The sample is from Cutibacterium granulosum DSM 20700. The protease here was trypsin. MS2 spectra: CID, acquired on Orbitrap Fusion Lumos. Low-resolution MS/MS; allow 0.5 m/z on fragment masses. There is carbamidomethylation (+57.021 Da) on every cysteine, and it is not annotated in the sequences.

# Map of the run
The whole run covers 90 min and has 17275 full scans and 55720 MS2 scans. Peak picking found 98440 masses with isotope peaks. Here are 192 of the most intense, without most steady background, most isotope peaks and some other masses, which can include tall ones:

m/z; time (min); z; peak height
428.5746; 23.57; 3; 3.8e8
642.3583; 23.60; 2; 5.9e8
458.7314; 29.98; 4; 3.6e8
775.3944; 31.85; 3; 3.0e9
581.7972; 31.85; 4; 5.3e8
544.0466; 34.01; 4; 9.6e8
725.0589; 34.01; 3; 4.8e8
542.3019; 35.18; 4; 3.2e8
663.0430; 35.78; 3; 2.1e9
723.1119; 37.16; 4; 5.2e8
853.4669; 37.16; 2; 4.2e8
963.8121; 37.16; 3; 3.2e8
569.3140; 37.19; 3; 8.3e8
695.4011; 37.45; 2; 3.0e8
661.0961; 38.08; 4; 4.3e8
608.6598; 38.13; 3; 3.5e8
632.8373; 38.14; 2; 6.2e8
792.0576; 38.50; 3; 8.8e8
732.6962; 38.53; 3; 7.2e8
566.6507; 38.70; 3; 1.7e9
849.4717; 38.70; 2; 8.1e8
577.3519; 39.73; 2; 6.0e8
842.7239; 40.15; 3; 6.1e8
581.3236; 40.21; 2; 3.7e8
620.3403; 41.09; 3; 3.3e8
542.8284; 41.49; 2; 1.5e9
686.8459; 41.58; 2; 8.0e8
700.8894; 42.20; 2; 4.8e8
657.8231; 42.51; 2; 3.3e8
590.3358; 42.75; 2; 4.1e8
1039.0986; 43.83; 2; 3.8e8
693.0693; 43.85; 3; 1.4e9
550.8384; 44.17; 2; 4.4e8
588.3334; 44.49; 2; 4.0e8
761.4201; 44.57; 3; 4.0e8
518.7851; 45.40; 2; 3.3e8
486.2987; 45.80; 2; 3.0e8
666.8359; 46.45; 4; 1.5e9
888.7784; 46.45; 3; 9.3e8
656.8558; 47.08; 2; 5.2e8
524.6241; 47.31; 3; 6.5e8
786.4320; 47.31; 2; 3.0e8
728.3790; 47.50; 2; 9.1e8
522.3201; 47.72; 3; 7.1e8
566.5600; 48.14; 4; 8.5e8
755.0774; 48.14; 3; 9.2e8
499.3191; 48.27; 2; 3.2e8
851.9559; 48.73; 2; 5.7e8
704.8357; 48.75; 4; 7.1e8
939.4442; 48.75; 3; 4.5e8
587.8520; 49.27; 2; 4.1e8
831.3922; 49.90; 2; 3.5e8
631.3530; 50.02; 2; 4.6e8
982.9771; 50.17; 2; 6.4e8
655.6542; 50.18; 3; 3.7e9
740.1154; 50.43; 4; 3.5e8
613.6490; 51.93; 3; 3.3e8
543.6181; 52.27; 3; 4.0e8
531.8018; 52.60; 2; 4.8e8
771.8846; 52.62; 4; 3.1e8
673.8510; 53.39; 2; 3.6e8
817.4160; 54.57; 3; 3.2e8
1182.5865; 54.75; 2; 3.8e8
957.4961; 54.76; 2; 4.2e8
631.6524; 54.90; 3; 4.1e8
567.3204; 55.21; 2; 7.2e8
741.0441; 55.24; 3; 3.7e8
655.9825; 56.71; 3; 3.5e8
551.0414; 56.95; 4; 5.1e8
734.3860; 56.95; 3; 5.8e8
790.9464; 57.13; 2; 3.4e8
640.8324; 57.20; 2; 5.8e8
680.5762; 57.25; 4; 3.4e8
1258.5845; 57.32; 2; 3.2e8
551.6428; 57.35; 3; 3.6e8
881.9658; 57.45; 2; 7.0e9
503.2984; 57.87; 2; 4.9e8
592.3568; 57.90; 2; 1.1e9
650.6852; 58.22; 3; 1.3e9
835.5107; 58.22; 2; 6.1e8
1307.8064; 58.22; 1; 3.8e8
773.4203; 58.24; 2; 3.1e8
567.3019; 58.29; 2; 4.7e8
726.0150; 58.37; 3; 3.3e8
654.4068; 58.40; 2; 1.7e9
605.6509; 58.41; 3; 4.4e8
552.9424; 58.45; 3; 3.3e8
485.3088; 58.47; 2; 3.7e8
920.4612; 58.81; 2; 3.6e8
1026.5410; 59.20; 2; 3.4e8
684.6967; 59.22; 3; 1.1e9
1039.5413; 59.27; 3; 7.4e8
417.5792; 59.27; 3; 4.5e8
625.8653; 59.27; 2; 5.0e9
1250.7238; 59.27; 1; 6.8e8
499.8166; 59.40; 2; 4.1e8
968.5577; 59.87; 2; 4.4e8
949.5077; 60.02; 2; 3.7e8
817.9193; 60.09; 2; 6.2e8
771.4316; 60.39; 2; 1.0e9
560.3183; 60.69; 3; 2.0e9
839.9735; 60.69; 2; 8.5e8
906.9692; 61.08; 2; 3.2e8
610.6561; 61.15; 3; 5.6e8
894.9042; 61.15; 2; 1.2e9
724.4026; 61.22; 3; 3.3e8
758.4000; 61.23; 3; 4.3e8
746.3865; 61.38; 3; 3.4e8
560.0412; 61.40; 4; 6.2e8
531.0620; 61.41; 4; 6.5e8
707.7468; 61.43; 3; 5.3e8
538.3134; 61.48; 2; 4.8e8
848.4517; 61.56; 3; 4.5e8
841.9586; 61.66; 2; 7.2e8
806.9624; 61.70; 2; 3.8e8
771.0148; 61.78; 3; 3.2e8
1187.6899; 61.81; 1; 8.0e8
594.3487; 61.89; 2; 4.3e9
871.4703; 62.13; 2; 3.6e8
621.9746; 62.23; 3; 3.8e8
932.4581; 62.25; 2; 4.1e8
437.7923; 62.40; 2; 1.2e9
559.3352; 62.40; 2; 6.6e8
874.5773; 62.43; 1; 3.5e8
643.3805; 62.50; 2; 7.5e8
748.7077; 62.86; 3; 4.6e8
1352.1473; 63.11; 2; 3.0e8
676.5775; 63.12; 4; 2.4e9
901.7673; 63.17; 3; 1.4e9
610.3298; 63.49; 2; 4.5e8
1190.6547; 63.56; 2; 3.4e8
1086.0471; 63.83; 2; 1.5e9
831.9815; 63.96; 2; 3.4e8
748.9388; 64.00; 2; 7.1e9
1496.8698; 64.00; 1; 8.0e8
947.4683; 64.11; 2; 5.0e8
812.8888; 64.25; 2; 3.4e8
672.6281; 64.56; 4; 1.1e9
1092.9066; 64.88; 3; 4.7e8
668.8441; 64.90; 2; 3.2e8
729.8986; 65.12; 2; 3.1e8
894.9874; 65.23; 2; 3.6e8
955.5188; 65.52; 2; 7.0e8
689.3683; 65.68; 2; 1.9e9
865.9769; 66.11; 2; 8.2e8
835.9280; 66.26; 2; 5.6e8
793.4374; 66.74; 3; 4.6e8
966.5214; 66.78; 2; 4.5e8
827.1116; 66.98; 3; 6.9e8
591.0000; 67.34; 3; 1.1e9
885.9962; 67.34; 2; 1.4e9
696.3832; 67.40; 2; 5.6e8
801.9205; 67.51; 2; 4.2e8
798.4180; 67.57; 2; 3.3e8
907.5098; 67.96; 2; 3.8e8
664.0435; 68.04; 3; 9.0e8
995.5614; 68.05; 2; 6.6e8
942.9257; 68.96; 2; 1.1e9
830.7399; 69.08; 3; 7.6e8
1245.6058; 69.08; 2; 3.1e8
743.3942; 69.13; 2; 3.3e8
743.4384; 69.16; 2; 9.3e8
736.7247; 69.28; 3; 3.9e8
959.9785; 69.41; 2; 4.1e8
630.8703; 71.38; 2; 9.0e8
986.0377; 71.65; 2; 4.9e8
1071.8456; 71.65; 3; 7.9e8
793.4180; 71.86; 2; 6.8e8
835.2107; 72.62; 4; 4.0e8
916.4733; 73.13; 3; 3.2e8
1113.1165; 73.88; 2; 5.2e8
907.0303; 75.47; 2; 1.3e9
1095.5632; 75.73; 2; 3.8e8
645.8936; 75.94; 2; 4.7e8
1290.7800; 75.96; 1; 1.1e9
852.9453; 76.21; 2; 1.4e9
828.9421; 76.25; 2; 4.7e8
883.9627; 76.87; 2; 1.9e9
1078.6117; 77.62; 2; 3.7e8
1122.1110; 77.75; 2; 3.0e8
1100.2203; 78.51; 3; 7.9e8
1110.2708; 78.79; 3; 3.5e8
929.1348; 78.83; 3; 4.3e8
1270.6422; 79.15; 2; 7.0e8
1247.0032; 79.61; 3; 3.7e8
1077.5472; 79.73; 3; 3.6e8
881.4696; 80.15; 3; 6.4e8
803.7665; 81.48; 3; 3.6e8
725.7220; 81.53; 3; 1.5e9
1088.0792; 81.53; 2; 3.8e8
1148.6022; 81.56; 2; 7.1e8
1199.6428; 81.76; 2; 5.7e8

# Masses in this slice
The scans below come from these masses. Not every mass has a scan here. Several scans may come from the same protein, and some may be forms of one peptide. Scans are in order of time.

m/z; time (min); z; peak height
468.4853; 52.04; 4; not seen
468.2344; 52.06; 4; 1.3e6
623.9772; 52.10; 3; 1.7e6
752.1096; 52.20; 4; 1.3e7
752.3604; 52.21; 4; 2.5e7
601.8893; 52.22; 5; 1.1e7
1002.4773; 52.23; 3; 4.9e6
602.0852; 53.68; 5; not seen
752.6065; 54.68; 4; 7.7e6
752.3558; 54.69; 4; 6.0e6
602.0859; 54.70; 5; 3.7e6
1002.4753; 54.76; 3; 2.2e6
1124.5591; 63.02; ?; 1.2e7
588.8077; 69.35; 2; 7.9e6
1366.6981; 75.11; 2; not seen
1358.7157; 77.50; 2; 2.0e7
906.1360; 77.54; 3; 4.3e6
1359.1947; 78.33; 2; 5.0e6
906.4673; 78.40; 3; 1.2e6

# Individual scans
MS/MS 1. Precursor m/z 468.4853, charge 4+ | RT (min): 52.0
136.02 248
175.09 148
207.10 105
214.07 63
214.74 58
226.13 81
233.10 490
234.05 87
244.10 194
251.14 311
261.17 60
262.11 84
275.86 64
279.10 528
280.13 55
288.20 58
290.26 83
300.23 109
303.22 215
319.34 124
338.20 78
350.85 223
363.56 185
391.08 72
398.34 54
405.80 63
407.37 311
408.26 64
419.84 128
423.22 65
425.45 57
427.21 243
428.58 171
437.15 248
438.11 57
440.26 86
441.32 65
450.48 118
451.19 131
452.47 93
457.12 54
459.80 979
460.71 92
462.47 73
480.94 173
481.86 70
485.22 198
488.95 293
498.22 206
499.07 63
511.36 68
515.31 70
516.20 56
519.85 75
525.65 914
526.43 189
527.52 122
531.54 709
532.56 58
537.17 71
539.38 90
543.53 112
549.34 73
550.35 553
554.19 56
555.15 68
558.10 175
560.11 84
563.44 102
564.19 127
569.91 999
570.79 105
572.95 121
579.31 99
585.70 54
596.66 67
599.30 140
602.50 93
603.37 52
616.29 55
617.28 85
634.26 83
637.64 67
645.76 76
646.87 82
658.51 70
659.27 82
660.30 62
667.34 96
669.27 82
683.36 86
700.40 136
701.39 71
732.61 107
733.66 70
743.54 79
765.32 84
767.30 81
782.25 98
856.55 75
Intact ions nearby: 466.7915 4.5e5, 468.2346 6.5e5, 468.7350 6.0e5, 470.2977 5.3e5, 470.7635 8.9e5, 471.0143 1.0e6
Peptide: YDQFIDKFLTTAHDR selected as M+1
Estimated probability: 99%
From: Malolactic enzyme (L860_04915, A0A9X5R198)
Peak annotations: 175.09 = y1, 290.26 = y2, 427.21 = y3, 498.22 = y4, 599.30 = y5, 700.40 = y6, 350.85 = y6++, 407.37 = y7++, 480.94 = y8++, 602.50 = y10++, 732.61 = y12++, 531.54 = y13+++, 569.91 = y14+++, 279.10 = b2, 554.19 = b4, 667.34 = b5, 782.25 = b6, 683.36 = y6-NH3, 261.17 = b2-H2O, 537.17 = b4-NH3, 765.32 = b6-NH3, 251.14 = a2, 499.07 = y4 iso1, 701.39 = y6 iso1

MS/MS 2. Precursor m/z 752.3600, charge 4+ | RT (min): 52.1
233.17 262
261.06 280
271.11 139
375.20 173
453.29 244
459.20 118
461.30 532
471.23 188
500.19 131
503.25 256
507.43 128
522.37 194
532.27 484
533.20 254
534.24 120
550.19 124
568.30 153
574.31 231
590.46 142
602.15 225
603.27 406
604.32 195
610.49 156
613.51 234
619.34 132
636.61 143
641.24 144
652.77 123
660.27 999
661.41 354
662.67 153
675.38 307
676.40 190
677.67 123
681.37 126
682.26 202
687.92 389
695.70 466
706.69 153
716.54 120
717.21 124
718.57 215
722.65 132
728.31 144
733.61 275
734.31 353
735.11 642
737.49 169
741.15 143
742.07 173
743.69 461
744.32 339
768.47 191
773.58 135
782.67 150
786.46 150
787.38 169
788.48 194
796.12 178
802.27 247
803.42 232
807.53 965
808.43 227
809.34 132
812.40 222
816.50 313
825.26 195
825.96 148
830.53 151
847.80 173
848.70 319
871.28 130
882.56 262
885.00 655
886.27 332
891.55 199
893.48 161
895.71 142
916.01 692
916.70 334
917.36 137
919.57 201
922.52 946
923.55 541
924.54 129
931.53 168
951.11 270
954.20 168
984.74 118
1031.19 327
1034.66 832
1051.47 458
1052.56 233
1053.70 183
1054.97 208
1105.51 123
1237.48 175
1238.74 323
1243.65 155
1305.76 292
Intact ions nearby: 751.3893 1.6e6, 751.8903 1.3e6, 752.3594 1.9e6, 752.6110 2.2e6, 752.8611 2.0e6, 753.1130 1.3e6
Peptide: FLTTAHDRYPNAMIHWEDFGAANATR selected as M+1
Estimated probability: 99%
From: Malolactic enzyme (L860_04915, A0A9X5R198)
Peak annotations: 461.30 = y4, 532.27 = y5, 603.27 = y6, 660.27 = y7, 807.53 = y8, 922.52 = y9, 1051.47 = y10, 1237.48 = y11, 687.92 = y12++, 744.32 = y13++, 951.11 = y17++, 848.70 = y22+++, 916.01 = y24+++, 261.06 = b2, 786.46 = b7, 1105.51 = b9, 816.50 = b14++, 885.00 = b15++, 695.70 = b17+++, 233.17 = a2, 602.15 = y16+++ or b10++, 604.32 = y6 iso1, 661.41 = y7 iso1, 808.43 = y8 iso1, 923.55 = y9 iso1, 1052.56 = y10 iso1

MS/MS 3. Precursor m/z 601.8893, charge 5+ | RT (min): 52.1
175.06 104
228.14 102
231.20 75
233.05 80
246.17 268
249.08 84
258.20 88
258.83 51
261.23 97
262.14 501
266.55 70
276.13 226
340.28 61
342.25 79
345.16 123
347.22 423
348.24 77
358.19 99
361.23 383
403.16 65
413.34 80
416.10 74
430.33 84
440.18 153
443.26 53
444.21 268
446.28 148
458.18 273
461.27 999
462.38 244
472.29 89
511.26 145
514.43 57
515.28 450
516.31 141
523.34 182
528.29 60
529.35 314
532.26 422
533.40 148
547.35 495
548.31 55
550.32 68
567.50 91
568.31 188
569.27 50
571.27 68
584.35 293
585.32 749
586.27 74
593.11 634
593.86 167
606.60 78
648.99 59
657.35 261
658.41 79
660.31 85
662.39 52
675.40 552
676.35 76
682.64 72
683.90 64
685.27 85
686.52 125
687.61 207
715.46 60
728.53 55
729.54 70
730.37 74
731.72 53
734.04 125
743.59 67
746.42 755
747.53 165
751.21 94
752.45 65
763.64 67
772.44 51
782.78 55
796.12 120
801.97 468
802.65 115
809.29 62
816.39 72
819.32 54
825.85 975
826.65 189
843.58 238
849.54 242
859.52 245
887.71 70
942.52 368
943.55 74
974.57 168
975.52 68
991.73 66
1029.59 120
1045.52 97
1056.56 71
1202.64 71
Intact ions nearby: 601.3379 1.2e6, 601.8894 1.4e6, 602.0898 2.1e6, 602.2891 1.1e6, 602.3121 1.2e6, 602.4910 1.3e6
Peptide: FLTTAHDRYPNAMIHWEDFGAANATR
Estimated probability: 99%
From: Malolactic enzyme (L860_04915, A0A9X5R198)
Peak annotations: 175.06 = y1, 276.13 = y2, 347.22 = y3, 461.27 = y4, 231.20 = y4++, 532.26 = y5, 660.31 = y7, 261.23 = b2, 942.52 = b8, 1202.64 = b10, 816.39 = b14++, 801.97 = b20+++, 258.20 = y2-H2O, 443.26 = y4-H2O, 444.21 = y4-NH3, 515.28 = y5-NH3, 585.32 = y6-H2O, 462.38 = y4 iso1, 533.40 = y5 iso1, 943.55 = b8 iso1

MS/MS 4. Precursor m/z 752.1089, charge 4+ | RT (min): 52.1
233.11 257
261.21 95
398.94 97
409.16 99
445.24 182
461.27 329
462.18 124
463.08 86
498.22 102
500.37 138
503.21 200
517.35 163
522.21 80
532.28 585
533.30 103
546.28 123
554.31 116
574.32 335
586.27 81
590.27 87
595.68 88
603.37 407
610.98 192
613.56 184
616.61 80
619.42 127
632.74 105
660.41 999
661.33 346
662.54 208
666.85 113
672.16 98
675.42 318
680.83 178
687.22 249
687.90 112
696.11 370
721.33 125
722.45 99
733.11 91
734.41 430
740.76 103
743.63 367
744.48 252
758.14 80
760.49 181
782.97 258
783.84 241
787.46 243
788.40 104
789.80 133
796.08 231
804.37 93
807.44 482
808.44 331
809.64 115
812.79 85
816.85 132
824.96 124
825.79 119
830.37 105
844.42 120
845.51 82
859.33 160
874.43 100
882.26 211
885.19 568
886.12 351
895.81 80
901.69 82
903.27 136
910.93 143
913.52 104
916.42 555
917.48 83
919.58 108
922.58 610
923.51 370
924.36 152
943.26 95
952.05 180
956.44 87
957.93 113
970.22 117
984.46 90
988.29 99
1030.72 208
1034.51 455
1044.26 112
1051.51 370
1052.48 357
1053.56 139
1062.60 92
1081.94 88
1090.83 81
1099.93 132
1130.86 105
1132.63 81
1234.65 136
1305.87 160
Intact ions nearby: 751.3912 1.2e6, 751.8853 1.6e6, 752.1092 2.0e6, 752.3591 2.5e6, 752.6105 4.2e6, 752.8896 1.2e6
Same neutral mass as scan 3, in a different charge state and at about the same time. Recurring here: scan 3's b2, y4, y5 and y7.
Peptide: FLTTAHDRYPNAMIHWEDFGAANATR
Estimated probability: 99%
From: Malolactic enzyme (L860_04915, A0A9X5R198)
Peak annotations: 461.27 = y4, 532.28 = y5, 603.37 = y6, 660.41 = y7, 807.44 = y8, 922.58 = y9, 1051.51 = y10, 619.42 = y11++, 261.21 = b2, 885.19 = b15++, 445.24 = b4-H2O, 462.18 = y4 iso1, 533.30 = y5 iso1, 661.33 = y7 iso1, 923.51 = y9 iso1

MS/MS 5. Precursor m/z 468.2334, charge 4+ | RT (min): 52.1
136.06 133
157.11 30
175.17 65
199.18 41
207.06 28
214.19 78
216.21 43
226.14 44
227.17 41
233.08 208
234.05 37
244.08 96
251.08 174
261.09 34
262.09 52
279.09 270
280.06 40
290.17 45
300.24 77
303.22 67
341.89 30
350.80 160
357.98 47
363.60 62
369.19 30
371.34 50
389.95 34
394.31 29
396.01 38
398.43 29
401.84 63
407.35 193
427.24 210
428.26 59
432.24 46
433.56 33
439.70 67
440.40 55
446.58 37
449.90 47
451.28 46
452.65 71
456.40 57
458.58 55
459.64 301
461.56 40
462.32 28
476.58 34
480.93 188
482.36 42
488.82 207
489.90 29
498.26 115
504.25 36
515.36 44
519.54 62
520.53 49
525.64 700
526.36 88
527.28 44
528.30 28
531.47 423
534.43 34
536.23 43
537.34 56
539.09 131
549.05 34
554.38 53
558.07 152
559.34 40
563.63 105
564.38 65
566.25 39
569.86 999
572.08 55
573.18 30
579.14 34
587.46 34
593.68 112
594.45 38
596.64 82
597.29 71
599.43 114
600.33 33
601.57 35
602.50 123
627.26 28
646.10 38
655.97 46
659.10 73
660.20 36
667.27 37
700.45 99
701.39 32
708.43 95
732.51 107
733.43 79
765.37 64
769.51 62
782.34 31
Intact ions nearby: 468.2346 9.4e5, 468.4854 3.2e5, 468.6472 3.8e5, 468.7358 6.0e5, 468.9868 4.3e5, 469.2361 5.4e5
Peptide: YDQFIDKFLTTAHDR
Estimated probability: 99%
From: Malolactic enzyme (L860_04915, A0A9X5R198)
Peak annotations: 175.17 = y1, 290.17 = y2, 427.24 = y3, 498.26 = y4, 599.43 = y5, 700.45 = y6, 350.80 = y6++, 480.93 = y8++, 602.50 = y10++, 732.51 = y12++, 488.82 = y12+++, 531.47 = y13+++, 569.86 = y14+++, 279.09 = b2, 554.38 = b4, 667.27 = b5, 251.08 = a2, 407.35 = y7++ or b3, 136.06 = immonium Y, 428.26 = y3 iso1, 600.33 = y5 iso1, 701.39 = y6 iso1

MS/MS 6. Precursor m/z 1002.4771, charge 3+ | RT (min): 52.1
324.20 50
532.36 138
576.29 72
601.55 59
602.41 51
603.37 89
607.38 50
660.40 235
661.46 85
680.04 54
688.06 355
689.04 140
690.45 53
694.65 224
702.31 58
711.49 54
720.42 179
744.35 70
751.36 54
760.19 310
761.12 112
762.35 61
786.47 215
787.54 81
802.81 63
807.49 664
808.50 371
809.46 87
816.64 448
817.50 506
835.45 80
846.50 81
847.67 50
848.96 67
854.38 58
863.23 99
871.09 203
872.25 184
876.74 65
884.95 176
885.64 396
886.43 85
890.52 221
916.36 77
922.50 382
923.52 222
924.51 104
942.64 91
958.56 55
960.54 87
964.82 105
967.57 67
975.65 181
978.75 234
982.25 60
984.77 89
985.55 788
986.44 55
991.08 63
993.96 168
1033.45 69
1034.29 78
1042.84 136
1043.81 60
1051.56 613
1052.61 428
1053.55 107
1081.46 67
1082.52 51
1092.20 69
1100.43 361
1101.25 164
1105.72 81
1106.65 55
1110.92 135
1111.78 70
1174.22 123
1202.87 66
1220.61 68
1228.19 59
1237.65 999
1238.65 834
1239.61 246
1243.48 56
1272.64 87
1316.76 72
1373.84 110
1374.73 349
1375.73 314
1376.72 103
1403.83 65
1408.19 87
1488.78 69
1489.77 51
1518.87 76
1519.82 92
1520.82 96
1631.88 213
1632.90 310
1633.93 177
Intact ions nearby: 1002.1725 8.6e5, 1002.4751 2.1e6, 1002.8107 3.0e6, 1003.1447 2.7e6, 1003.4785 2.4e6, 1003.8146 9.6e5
Same neutral mass as scan 3, at another charge and at about the same time. The peaks in common include that scan's b8, b14++, y5 and y7.
Peptide: FLTTAHDRYPNAMIHWEDFGAANATR
Estimated probability: 99%
From: Malolactic enzyme (L860_04915, A0A9X5R198)
Peak annotations: 532.36 = y5, 603.37 = y6, 660.40 = y7, 807.49 = y8, 922.50 = y9, 1051.56 = y10, 1237.65 = y11, 1374.73 = y12, 688.06 = y12++, 744.35 = y13++, 1110.92 = y19++, 786.47 = b7, 942.64 = b8, 1105.72 = b9, 1316.76 = b11, 694.65 = b12++, 1518.87 = b13, 760.19 = b13++, 1631.88 = b14, 816.64 = b14++, 884.95 = b15++, 1042.84 = b17++, 1100.43 = b18++, 1220.61 = y11-NH3, 661.46 = y7 iso1, 787.54 = b7 iso1, 808.50 = y8 iso1, 923.52 = y9 iso1, 1052.61 = y10 iso1, 1106.65 = b9 iso1, 1238.65 = y11 iso1, 1375.73 = y12 iso1

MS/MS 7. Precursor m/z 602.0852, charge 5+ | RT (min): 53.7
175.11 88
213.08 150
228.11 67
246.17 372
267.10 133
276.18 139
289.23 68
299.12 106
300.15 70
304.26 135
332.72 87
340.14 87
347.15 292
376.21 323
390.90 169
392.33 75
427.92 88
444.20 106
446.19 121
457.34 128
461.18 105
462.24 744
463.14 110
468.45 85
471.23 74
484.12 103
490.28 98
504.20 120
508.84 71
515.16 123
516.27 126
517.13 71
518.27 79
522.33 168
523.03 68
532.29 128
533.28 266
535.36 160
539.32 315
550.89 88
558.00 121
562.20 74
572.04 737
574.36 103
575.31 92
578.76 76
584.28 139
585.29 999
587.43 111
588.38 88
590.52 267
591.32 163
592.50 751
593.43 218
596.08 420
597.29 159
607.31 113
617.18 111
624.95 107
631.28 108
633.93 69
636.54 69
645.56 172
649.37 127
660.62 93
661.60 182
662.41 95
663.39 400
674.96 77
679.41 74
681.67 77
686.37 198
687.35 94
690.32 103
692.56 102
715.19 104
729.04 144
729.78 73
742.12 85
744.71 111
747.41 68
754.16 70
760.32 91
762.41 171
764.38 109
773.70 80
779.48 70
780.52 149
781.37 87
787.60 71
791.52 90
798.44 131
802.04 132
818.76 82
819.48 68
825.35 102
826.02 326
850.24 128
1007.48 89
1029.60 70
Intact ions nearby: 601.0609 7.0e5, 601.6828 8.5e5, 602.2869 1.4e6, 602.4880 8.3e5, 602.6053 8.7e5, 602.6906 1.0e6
Against scan 3, this peptide measures about 0.98 Da heavier. The peaks in common include scan 3's y1, y2 and y3.
Peptide: FLTTAHDRYPNAMIHWEDFGAAN[Deamidated]ATR
Estimated probability: 50%
Competing matches: FLTTAHDRYPN[Deamidated]AMIHWEDFGAANATR (confidence 20%); another sequence or form (confidence 30%)
From: Malolactic enzyme (L860_04915, A0A9X5R198), if the peptide is right
Peak annotations (first sequence): 175.11 = y1, 276.18 = y2, 347.15 = y3, 462.24 = y4, 533.28 = y5, 779.48 = y20+++, 444.20 = y4-H2O, 516.27 = b5-H2O or y5-NH3

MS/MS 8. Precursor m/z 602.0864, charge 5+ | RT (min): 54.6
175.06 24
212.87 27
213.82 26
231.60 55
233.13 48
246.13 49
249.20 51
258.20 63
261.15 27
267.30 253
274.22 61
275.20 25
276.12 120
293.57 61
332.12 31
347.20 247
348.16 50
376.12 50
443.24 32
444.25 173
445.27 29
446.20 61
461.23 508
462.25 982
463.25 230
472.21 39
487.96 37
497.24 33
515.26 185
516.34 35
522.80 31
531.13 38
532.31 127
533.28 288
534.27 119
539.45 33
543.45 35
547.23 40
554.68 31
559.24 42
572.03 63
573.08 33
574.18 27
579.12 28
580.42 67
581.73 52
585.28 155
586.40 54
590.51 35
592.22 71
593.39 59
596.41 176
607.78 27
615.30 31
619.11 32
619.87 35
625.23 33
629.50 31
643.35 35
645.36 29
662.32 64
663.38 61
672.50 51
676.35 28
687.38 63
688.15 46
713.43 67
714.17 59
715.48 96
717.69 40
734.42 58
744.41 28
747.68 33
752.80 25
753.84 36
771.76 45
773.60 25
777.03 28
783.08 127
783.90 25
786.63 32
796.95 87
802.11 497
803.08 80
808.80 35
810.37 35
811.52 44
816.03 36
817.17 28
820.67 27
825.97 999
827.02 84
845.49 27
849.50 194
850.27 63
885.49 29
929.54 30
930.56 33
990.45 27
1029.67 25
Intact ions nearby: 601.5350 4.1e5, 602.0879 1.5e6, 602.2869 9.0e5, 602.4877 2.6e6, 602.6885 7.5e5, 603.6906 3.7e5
Relative to scan 3, this peptide measures about 0.99 Da heavier. Shared peaks include scan 3's b2, b20+++, y1, y2, y3, y4 and y5.
Peptide: FLTTAHDRYPN[Deamidated]AMIHWEDFGAANATR
Estimated probability: 50%
Competing matches: FLTTAHDRYPNAMIHWEDFGAAN[Deamidated]ATR (confidence 25%); another sequence or form (confidence 25%)
From: Malolactic enzyme (L860_04915, A0A9X5R198), if the peptide is right
Peak annotations (first sequence): 175.06 = y1, 276.12 = y2, 347.20 = y3, 461.23 = y4, 532.31 = y5, 261.15 = b2, 783.08 = b19+++, 802.11 = b20+++, 825.97 = b21+++, 849.50 = b22+++, 443.24 = y4-H2O, 444.25 = y4-NH3, 515.26 = y5-NH3, 585.28 = y6-H2O, 233.13 = a2, 586.40 = y6-H2O iso1

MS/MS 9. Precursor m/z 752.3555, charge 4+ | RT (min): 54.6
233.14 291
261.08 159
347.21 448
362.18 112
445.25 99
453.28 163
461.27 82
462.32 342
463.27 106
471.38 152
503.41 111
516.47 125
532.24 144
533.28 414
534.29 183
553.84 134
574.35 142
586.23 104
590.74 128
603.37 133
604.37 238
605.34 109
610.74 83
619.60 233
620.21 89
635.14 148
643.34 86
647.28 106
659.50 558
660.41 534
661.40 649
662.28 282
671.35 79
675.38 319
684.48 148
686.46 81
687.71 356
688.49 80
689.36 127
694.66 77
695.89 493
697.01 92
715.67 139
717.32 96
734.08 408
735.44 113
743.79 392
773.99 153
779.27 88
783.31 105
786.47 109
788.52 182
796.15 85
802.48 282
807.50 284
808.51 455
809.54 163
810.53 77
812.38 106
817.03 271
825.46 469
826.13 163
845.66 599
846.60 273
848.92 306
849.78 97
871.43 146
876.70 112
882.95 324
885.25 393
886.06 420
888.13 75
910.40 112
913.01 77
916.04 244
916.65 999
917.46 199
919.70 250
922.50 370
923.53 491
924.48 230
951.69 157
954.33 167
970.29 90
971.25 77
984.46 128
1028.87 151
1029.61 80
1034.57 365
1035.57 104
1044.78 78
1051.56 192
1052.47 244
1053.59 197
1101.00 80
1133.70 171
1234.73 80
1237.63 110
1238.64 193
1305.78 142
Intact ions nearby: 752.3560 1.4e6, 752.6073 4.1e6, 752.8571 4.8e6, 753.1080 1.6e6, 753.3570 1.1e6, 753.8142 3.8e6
Compared with scan 3, the neutral mass is about 0.98 Da heavier. The peaks in common include that scan's b2, y3, y4 and y5.
Peptide: FLTTAHDRYPN[Deamidated]AMIHWEDFGAANATR
Estimated probability: 80%
Competing matches: FLTTAHDRYPNAMIHWEDFGAAN[Deamidated]ATR (confidence 10%); FLTTAHDR[Deamidated]YPNAMIHWEDFGAANATR (confidence 10%)
From: Malolactic enzyme (L860_04915, A0A9X5R198)
Peak annotations (first sequence): 347.21 = y3, 461.27 = y4, 532.24 = y5, 603.37 = y6, 807.50 = y8, 922.50 = y9, 1051.56 = y10, 1237.63 = y11, 845.66 = y15++, 951.69 = y17++, 825.46 = y21+++, 848.92 = y22+++, 261.08 = b2, 362.18 = b3, 671.35 = b6, 786.47 = b7, 659.50 = b11++, 817.03 = b14++, 885.25 = b15++, 695.89 = b17+++, 734.08 = b18+++, 445.25 = b4-H2O, 233.14 = a2, 643.34 = y7-NH3 or a6

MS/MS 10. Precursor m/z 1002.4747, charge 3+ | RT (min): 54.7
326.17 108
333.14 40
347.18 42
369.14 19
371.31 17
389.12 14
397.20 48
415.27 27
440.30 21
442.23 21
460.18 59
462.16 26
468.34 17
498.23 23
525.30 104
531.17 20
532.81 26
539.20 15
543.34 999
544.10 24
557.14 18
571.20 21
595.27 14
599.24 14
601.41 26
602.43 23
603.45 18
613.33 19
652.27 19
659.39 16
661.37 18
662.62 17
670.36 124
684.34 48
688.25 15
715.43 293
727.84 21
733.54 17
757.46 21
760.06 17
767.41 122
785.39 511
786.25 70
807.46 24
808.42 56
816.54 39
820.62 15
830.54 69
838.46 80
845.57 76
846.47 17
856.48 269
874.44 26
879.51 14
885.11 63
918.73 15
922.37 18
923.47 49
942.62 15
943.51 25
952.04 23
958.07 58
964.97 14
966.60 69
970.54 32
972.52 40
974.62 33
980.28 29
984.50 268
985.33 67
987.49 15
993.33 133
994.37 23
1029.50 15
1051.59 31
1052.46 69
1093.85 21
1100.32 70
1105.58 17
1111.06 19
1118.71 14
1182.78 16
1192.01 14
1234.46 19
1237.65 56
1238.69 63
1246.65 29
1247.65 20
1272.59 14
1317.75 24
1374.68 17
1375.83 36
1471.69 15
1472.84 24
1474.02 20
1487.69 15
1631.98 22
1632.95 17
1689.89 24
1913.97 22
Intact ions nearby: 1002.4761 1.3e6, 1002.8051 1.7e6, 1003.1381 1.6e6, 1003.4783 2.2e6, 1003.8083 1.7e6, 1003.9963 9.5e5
Same neutral mass as scan 4, in a different charge state, but 3 min later. Shared peaks include that scan's b15++, y8 and y10.
Peptide: FLTTAHDRYPNAMIHWEDFGAANATR
Estimated probability: 90%
From: Malolactic enzyme (L860_04915, A0A9X5R198)
Peak annotations: 347.18 = y3, 807.46 = y8, 1051.59 = y10, 1689.89 = y15, 845.57 = y15++, 1631.98 = b14, 816.54 = b14++, 885.11 = b15++, 1100.32 = b18++, 1632.95 = b14 iso1

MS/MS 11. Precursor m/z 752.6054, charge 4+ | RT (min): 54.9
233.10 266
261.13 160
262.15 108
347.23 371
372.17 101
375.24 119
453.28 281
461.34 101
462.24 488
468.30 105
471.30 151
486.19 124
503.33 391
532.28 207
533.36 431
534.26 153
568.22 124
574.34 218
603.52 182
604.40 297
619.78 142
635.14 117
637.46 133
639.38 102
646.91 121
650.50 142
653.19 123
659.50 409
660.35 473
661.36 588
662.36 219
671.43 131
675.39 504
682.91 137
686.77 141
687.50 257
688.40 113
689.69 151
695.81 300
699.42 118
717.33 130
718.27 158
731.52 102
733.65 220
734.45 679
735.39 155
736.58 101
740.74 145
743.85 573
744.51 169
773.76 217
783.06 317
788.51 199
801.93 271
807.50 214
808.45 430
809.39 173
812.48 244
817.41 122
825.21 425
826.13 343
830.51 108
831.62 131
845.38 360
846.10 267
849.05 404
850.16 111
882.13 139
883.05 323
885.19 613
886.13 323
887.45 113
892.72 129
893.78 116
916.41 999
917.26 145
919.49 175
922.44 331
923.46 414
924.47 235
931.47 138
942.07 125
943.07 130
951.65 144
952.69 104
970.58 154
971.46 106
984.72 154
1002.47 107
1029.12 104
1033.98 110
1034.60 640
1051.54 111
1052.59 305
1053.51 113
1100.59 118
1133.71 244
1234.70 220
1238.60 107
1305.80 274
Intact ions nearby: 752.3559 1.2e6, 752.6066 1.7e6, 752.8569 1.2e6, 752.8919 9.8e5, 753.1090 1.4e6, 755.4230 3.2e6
Peptide: FLTTAHDRYPN[Deamidated]AMIHWEDFGAAN[Deamidated]ATR
Estimated probability: 40%
Competing matches: FLTTAHDRYPN[Deamidated]AMIHWEDFGAANATR selected as M+1 (confidence 25%); FLTTAHDR[Deamidated]YPNAMIHWEDFGAAN[Deamidated]ATR (confidence 15%); FLTTAHDRYPNAMIHWEDFGAAN[Deamidated]ATR selected as M+1 (confidence 15%)
From: Malolactic enzyme (L860_04915, A0A9X5R198)
Peak annotations (first sequence): 347.23 = y3, 462.24 = y4, 533.36 = y5, 604.40 = y6, 661.36 = y7, 808.45 = y8, 923.46 = y9, 1052.59 = y10, 1238.60 = y11, 619.78 = y11++, 846.10 = y15++, 883.05 = y23+++, 916.41 = y24+++, 261.13 = b2, 671.43 = b6, 659.50 = b11++, 695.81 = b17+++, 1100.59 = b18++, 783.06 = b19+++, 662.36 = y7 iso1, 809.39 = y8 iso1, 1053.51 = y10 iso1

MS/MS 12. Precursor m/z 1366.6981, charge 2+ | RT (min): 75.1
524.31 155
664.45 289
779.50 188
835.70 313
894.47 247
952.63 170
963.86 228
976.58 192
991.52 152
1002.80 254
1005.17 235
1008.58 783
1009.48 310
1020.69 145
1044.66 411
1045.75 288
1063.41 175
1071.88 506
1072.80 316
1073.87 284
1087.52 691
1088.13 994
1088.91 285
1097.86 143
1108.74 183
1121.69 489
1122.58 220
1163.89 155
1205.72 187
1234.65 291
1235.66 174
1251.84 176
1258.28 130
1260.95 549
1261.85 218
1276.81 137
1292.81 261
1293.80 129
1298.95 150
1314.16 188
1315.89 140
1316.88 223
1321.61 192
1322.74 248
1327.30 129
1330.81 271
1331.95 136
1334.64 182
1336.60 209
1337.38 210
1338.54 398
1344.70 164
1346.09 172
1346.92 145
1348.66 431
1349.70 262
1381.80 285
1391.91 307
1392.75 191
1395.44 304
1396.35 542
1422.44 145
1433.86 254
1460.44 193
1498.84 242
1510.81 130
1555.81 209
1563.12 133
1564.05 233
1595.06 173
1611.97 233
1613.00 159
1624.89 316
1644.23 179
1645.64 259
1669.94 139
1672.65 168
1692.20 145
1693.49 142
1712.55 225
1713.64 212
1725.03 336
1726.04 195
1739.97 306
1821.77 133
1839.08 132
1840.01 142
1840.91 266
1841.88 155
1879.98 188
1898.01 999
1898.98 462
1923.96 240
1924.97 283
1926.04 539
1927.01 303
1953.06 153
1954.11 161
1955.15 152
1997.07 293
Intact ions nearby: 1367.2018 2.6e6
Peptide: VLPVVLDVGTDNM[Oxidation]ELLNDDGYLGVR
Estimated probability: 99%
From: Malolactic enzyme (L860_04915, A0A9X5R198)
Peak annotations: 664.45 = y6, 779.50 = y7, 894.47 = y8, 1008.58 = y9, 1121.69 = y10, 1234.65 = y11, 1510.81 = y13, 1624.89 = y14, 1739.97 = y15, 1840.91 = y16, 1898.01 = y17, 1997.07 = y18, 1260.95 = y23++, 835.70 = b8, 1108.74 = b11, 1498.84 = b14, 1611.97 = b15, 1725.03 = b16, 1839.08 = b17, 991.52 = y9-NH3, 1879.98 = y17-H2O, 1205.72 = b12-NH3, 1009.48 = y9 iso1, 1122.58 = y10 iso1, 1235.66 = y11 iso1, 1613.00 = b15 iso1, 1726.04 = b16 iso1, 1840.01 = b17 iso1, 1841.88 = y16 iso1, 1898.98 = y17 iso1

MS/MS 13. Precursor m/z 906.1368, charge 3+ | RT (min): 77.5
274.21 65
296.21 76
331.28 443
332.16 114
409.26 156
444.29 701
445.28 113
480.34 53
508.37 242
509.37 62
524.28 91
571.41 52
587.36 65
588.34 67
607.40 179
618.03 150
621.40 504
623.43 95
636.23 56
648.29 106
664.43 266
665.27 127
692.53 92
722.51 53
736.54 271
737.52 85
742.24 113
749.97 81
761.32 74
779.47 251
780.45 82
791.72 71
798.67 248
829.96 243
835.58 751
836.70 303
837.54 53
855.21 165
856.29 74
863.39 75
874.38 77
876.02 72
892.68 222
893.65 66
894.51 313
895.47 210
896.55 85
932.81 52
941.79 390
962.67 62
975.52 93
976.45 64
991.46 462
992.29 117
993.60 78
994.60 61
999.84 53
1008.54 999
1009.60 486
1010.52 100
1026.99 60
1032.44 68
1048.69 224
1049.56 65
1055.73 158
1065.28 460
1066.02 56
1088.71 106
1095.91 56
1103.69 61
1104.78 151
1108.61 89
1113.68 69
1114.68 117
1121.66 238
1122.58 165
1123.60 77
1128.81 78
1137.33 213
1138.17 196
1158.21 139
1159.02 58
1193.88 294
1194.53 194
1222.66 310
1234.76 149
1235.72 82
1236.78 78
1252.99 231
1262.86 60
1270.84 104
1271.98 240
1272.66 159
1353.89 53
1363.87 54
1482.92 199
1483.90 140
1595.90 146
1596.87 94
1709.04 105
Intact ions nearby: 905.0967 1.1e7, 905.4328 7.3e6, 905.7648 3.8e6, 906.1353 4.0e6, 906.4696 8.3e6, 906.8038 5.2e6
Relative to scan 12, the neutral mass is about 15.99 Da lighter. Recurring here: that scan's b8, b11, y6, y7, y8, y9, y10 and y11. Moved by the same mass, divided by the ion's charge: scan 12's b14 to 1482.92, b15 to 1595.90, b16 to 1709.04, y23++ to 1252.99.
Peptide: VLPVVLDVGTDNMELLNDDGYLGVR
Estimated probability: 99%
From: Malolactic enzyme (L860_04915, A0A9X5R198)
Peak annotations: 274.21 = y2, 331.28 = y3, 444.29 = y4, 607.40 = y5, 664.43 = y6, 779.47 = y7, 894.51 = y8, 1008.54 = y9, 1121.66 = y10, 1234.76 = y11, 618.03 = y11++, 1363.87 = y12, 941.79 = y17++, 991.46 = y18++, 1048.69 = y19++, 1252.99 = y23++, 409.26 = b4, 508.37 = b5, 621.40 = b6, 736.54 = b7, 835.58 = b8, 892.68 = b9, 993.60 = b10, 1108.61 = b11, 1353.89 = b13, 1482.92 = b14, 742.24 = b14++, 1595.90 = b15, 798.67 = b15++, 1709.04 = b16, 855.21 = b16++, 1026.99 = b19++, 1055.73 = b20++, 1137.33 = b21++, 1193.88 = b22++, 1271.98 = b24++, 1103.69 = y10-H2O, 1262.86 = b24-H2O++, 445.28 = y4 iso1, 509.37 = b5 iso1, 665.27 = y6 iso1, 737.52 = b7 iso1, 780.45 = y7 iso1, 836.70 = b8 iso1, 893.65 = b9 iso1, 895.47 = y8 iso1, 994.60 = b10 iso1, 1009.60 = y9 iso1, 1122.58 = y10 iso1, 1235.72 = y11 iso1, 1483.90 = b14 iso1, 1596.87 = b15 iso1

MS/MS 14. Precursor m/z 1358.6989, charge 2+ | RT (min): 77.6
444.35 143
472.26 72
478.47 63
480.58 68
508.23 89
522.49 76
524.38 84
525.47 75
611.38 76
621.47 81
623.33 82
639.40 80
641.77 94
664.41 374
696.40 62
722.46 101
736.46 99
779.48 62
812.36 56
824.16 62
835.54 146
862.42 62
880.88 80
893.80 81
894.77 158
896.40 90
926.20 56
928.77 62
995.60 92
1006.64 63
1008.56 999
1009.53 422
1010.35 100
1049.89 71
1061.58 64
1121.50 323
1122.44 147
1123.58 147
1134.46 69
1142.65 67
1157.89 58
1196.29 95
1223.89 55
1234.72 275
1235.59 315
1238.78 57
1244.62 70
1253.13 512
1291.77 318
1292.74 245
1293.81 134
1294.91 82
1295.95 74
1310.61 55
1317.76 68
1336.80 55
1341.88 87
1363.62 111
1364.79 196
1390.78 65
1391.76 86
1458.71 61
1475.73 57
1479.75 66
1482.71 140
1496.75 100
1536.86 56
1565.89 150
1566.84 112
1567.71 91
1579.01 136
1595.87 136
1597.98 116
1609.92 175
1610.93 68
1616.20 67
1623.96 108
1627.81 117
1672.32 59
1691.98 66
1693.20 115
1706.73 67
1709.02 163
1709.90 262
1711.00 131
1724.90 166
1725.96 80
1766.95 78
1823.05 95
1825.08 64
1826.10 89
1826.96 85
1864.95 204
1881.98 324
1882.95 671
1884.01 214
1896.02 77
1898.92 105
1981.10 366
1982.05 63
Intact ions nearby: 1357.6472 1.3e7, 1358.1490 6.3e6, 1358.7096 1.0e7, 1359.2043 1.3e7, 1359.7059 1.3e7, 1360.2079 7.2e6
The same neutral mass as scan 13, in a different charge state and at about the same time. Recurring here: that scan's b16, y4, y6, y7, y9, y10, y11 and y12.
Peptide: VLPVVLDVGTDNMELLNDDGYLGVR
Estimated probability: 99%
From: Malolactic enzyme (L860_04915, A0A9X5R198)
Peak annotations: 444.35 = y4, 664.41 = y6, 779.48 = y7, 1008.56 = y9, 1121.50 = y10, 1234.72 = y11, 1363.62 = y12, 862.42 = y15++, 1881.98 = y17, 1981.10 = y18, 621.47 = b6, 736.46 = b7, 835.54 = b8, 1482.71 = b14, 1595.87 = b15, 1709.02 = b16, 1823.05 = b17, 1864.95 = y17-NH3, 1336.80 = b13-NH3, 1691.98 = b16-NH3, 480.58 = a5, 1009.53 = y9 iso1, 1122.44 = y10 iso1, 1982.05 = y18 iso1

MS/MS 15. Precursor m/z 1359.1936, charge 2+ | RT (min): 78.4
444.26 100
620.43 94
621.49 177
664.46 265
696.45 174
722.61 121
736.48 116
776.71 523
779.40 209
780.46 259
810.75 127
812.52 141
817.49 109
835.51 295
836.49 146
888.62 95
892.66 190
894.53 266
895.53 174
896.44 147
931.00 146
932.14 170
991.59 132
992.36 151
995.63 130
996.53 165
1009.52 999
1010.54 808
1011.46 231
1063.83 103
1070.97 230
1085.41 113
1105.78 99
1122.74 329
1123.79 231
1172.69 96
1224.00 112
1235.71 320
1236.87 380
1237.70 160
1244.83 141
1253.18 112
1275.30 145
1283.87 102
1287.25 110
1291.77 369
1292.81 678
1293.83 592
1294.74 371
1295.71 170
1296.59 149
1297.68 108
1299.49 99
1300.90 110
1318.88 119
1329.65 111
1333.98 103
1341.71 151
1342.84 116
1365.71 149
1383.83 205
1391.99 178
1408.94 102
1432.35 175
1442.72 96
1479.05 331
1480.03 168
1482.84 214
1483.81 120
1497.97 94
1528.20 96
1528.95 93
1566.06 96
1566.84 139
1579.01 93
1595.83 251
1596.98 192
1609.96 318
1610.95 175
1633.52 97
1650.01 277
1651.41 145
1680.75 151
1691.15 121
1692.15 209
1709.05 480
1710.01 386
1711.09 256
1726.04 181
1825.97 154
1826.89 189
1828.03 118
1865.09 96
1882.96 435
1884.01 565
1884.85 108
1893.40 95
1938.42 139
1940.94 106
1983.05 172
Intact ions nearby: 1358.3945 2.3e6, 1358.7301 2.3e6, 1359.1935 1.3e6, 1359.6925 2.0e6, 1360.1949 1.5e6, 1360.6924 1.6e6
Compared with scan 13, the neutral mass is about 0.98 Da heavier. The peaks in common include scan 13's b14, b15, b16, y4, y6, y7, y8 and y23++.
Peptide: VLPVVLDVGTDNMELLN[Deamidated]DDGYLGVR
Estimated probability: 90%
From: Malolactic enzyme (L860_04915, A0A9X5R198)
Peak annotations: 444.26 = y4, 664.46 = y6, 779.40 = y7, 894.53 = y8, 1009.52 = y9, 1122.74 = y10, 1235.71 = y11, 1609.96 = y14, 1825.97 = y16, 1882.96 = y17, 1105.78 = y20++, 1253.18 = y23++, 621.49 = b6, 736.48 = b7, 835.51 = b8, 892.66 = b9, 1482.84 = b14, 1595.83 = b15, 1709.05 = b16, 991.59 = y18++ or y9-H2O, 836.49 = b8 iso1, 895.53 = y8 iso1, 1010.54 = y9 iso1, 1123.79 = y10 iso1, 1483.81 = b14 iso1, 1596.98 = b15 iso1, 1610.95 = y14 iso1, 1710.01 = b16 iso1, 1826.89 = y16 iso1, 1884.01 = y17 iso1

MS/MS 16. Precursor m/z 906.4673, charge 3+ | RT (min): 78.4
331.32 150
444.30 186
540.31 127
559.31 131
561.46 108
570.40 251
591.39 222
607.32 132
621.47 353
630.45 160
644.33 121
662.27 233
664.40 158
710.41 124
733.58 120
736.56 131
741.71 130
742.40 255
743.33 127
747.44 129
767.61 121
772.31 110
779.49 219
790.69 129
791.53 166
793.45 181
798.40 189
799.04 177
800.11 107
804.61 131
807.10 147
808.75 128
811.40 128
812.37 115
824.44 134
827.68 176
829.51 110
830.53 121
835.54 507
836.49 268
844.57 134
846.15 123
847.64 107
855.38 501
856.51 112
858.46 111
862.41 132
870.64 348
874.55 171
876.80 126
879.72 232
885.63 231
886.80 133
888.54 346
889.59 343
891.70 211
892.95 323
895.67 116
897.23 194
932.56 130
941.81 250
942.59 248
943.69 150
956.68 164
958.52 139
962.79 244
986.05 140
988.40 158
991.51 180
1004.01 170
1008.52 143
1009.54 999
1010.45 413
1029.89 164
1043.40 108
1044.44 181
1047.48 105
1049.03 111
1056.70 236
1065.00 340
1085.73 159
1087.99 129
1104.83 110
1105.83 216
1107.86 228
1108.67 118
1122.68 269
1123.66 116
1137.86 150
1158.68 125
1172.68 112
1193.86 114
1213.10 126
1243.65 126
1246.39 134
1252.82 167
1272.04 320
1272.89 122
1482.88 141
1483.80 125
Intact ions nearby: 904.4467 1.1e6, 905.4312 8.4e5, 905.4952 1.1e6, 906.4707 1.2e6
The same neutral mass as scan 15, at another charge and at about the same time. Shared peaks include that scan's b8, b14, y4, y6, y7, y9, y10 and y20++.
Peptide: VLPVVLDVGTDNMELLN[Deamidated]DDGYLGVR
Estimated probability: 80%
Competing matches: VLPVVLDVGTDN[Deamidated]MELLNDDGYLGVR (confidence 10%)
From: Malolactic enzyme (L860_04915, A0A9X5R198)
Peak annotations (first sequence): 331.32 = y3, 444.30 = y4, 607.32 = y5, 664.40 = y6, 779.49 = y7, 1009.54 = y9, 1122.68 = y10, 1049.03 = y19++, 1105.83 = y20++, 621.47 = b6, 736.56 = b7, 835.54 = b8, 1482.88 = b14, 798.40 = b15++, 855.38 = b16++, 1137.86 = b21++, 1272.04 = b24++, 991.51 = y18++ or y9-H2O, 836.49 = b8 iso1, 1010.45 = y9 iso1, 1123.66 = y10 iso1, 1483.80 = b14 iso1

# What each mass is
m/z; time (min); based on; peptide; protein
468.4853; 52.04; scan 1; YDQFIDKFLTTAHDR selected as M+1; Malolactic enzyme (A0A9X5R198)
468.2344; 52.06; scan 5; YDQFIDKFLTTAHDR; Malolactic enzyme (A0A9X5R198)
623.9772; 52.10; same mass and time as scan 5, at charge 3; YDQFIDKFLTTAHDR; Malolactic enzyme (A0A9X5R198)
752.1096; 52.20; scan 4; FLTTAHDRYPNAMIHWEDFGAANATR; Malolactic enzyme (A0A9X5R198)
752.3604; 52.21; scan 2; FLTTAHDRYPNAMIHWEDFGAANATR selected as M+1; Malolactic enzyme (A0A9X5R198)
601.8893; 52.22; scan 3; FLTTAHDRYPNAMIHWEDFGAANATR; Malolactic enzyme (A0A9X5R198)
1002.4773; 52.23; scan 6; FLTTAHDRYPNAMIHWEDFGAANATR; Malolactic enzyme (A0A9X5R198)
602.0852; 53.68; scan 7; FLTTAHDRYPNAMIHWEDFGAAN[Deamidated]ATR (uncertain); Malolactic enzyme (A0A9X5R198), if the peptide is right
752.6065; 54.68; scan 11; FLTTAHDRYPN[Deamidated]AMIHWEDFGAAN[Deamidated]ATR (modification uncertain); Malolactic enzyme (A0A9X5R198)
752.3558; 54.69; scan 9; FLTTAHDRYPN[Deamidated]AMIHWEDFGAANATR (site uncertain); Malolactic enzyme (A0A9X5R198)
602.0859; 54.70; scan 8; FLTTAHDRYPN[Deamidated]AMIHWEDFGAANATR (uncertain); Malolactic enzyme (A0A9X5R198), if the peptide is right
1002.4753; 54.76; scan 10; FLTTAHDRYPNAMIHWEDFGAANATR; Malolactic enzyme (A0A9X5R198)
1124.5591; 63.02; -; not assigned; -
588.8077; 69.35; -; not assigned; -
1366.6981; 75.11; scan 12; VLPVVLDVGTDNM[Oxidation]ELLNDDGYLGVR; Malolactic enzyme (A0A9X5R198)
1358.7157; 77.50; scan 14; VLPVVLDVGTDNMELLNDDGYLGVR; Malolactic enzyme (A0A9X5R198)
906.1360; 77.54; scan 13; VLPVVLDVGTDNMELLNDDGYLGVR; Malolactic enzyme (A0A9X5R198)
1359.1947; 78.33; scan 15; VLPVVLDVGTDNMELLN[Deamidated]DDGYLGVR; Malolactic enzyme (A0A9X5R198)
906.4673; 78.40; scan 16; VLPVVLDVGTDNMELLN[Deamidated]DDGYLGVR (site uncertain); Malolactic enzyme (A0A9X5R198)

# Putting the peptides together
- Scans 1, 2, 3, 4, 5, 6, 9, 10, 11, 12, 13, 14, 15 and 16: 3 peptides of Malolactic enzyme (L860_04915, A0A9X5R198). These scans cover residues 197-221 and 230-262 of its 568 residues. Scans 7 and 8 may belong here too.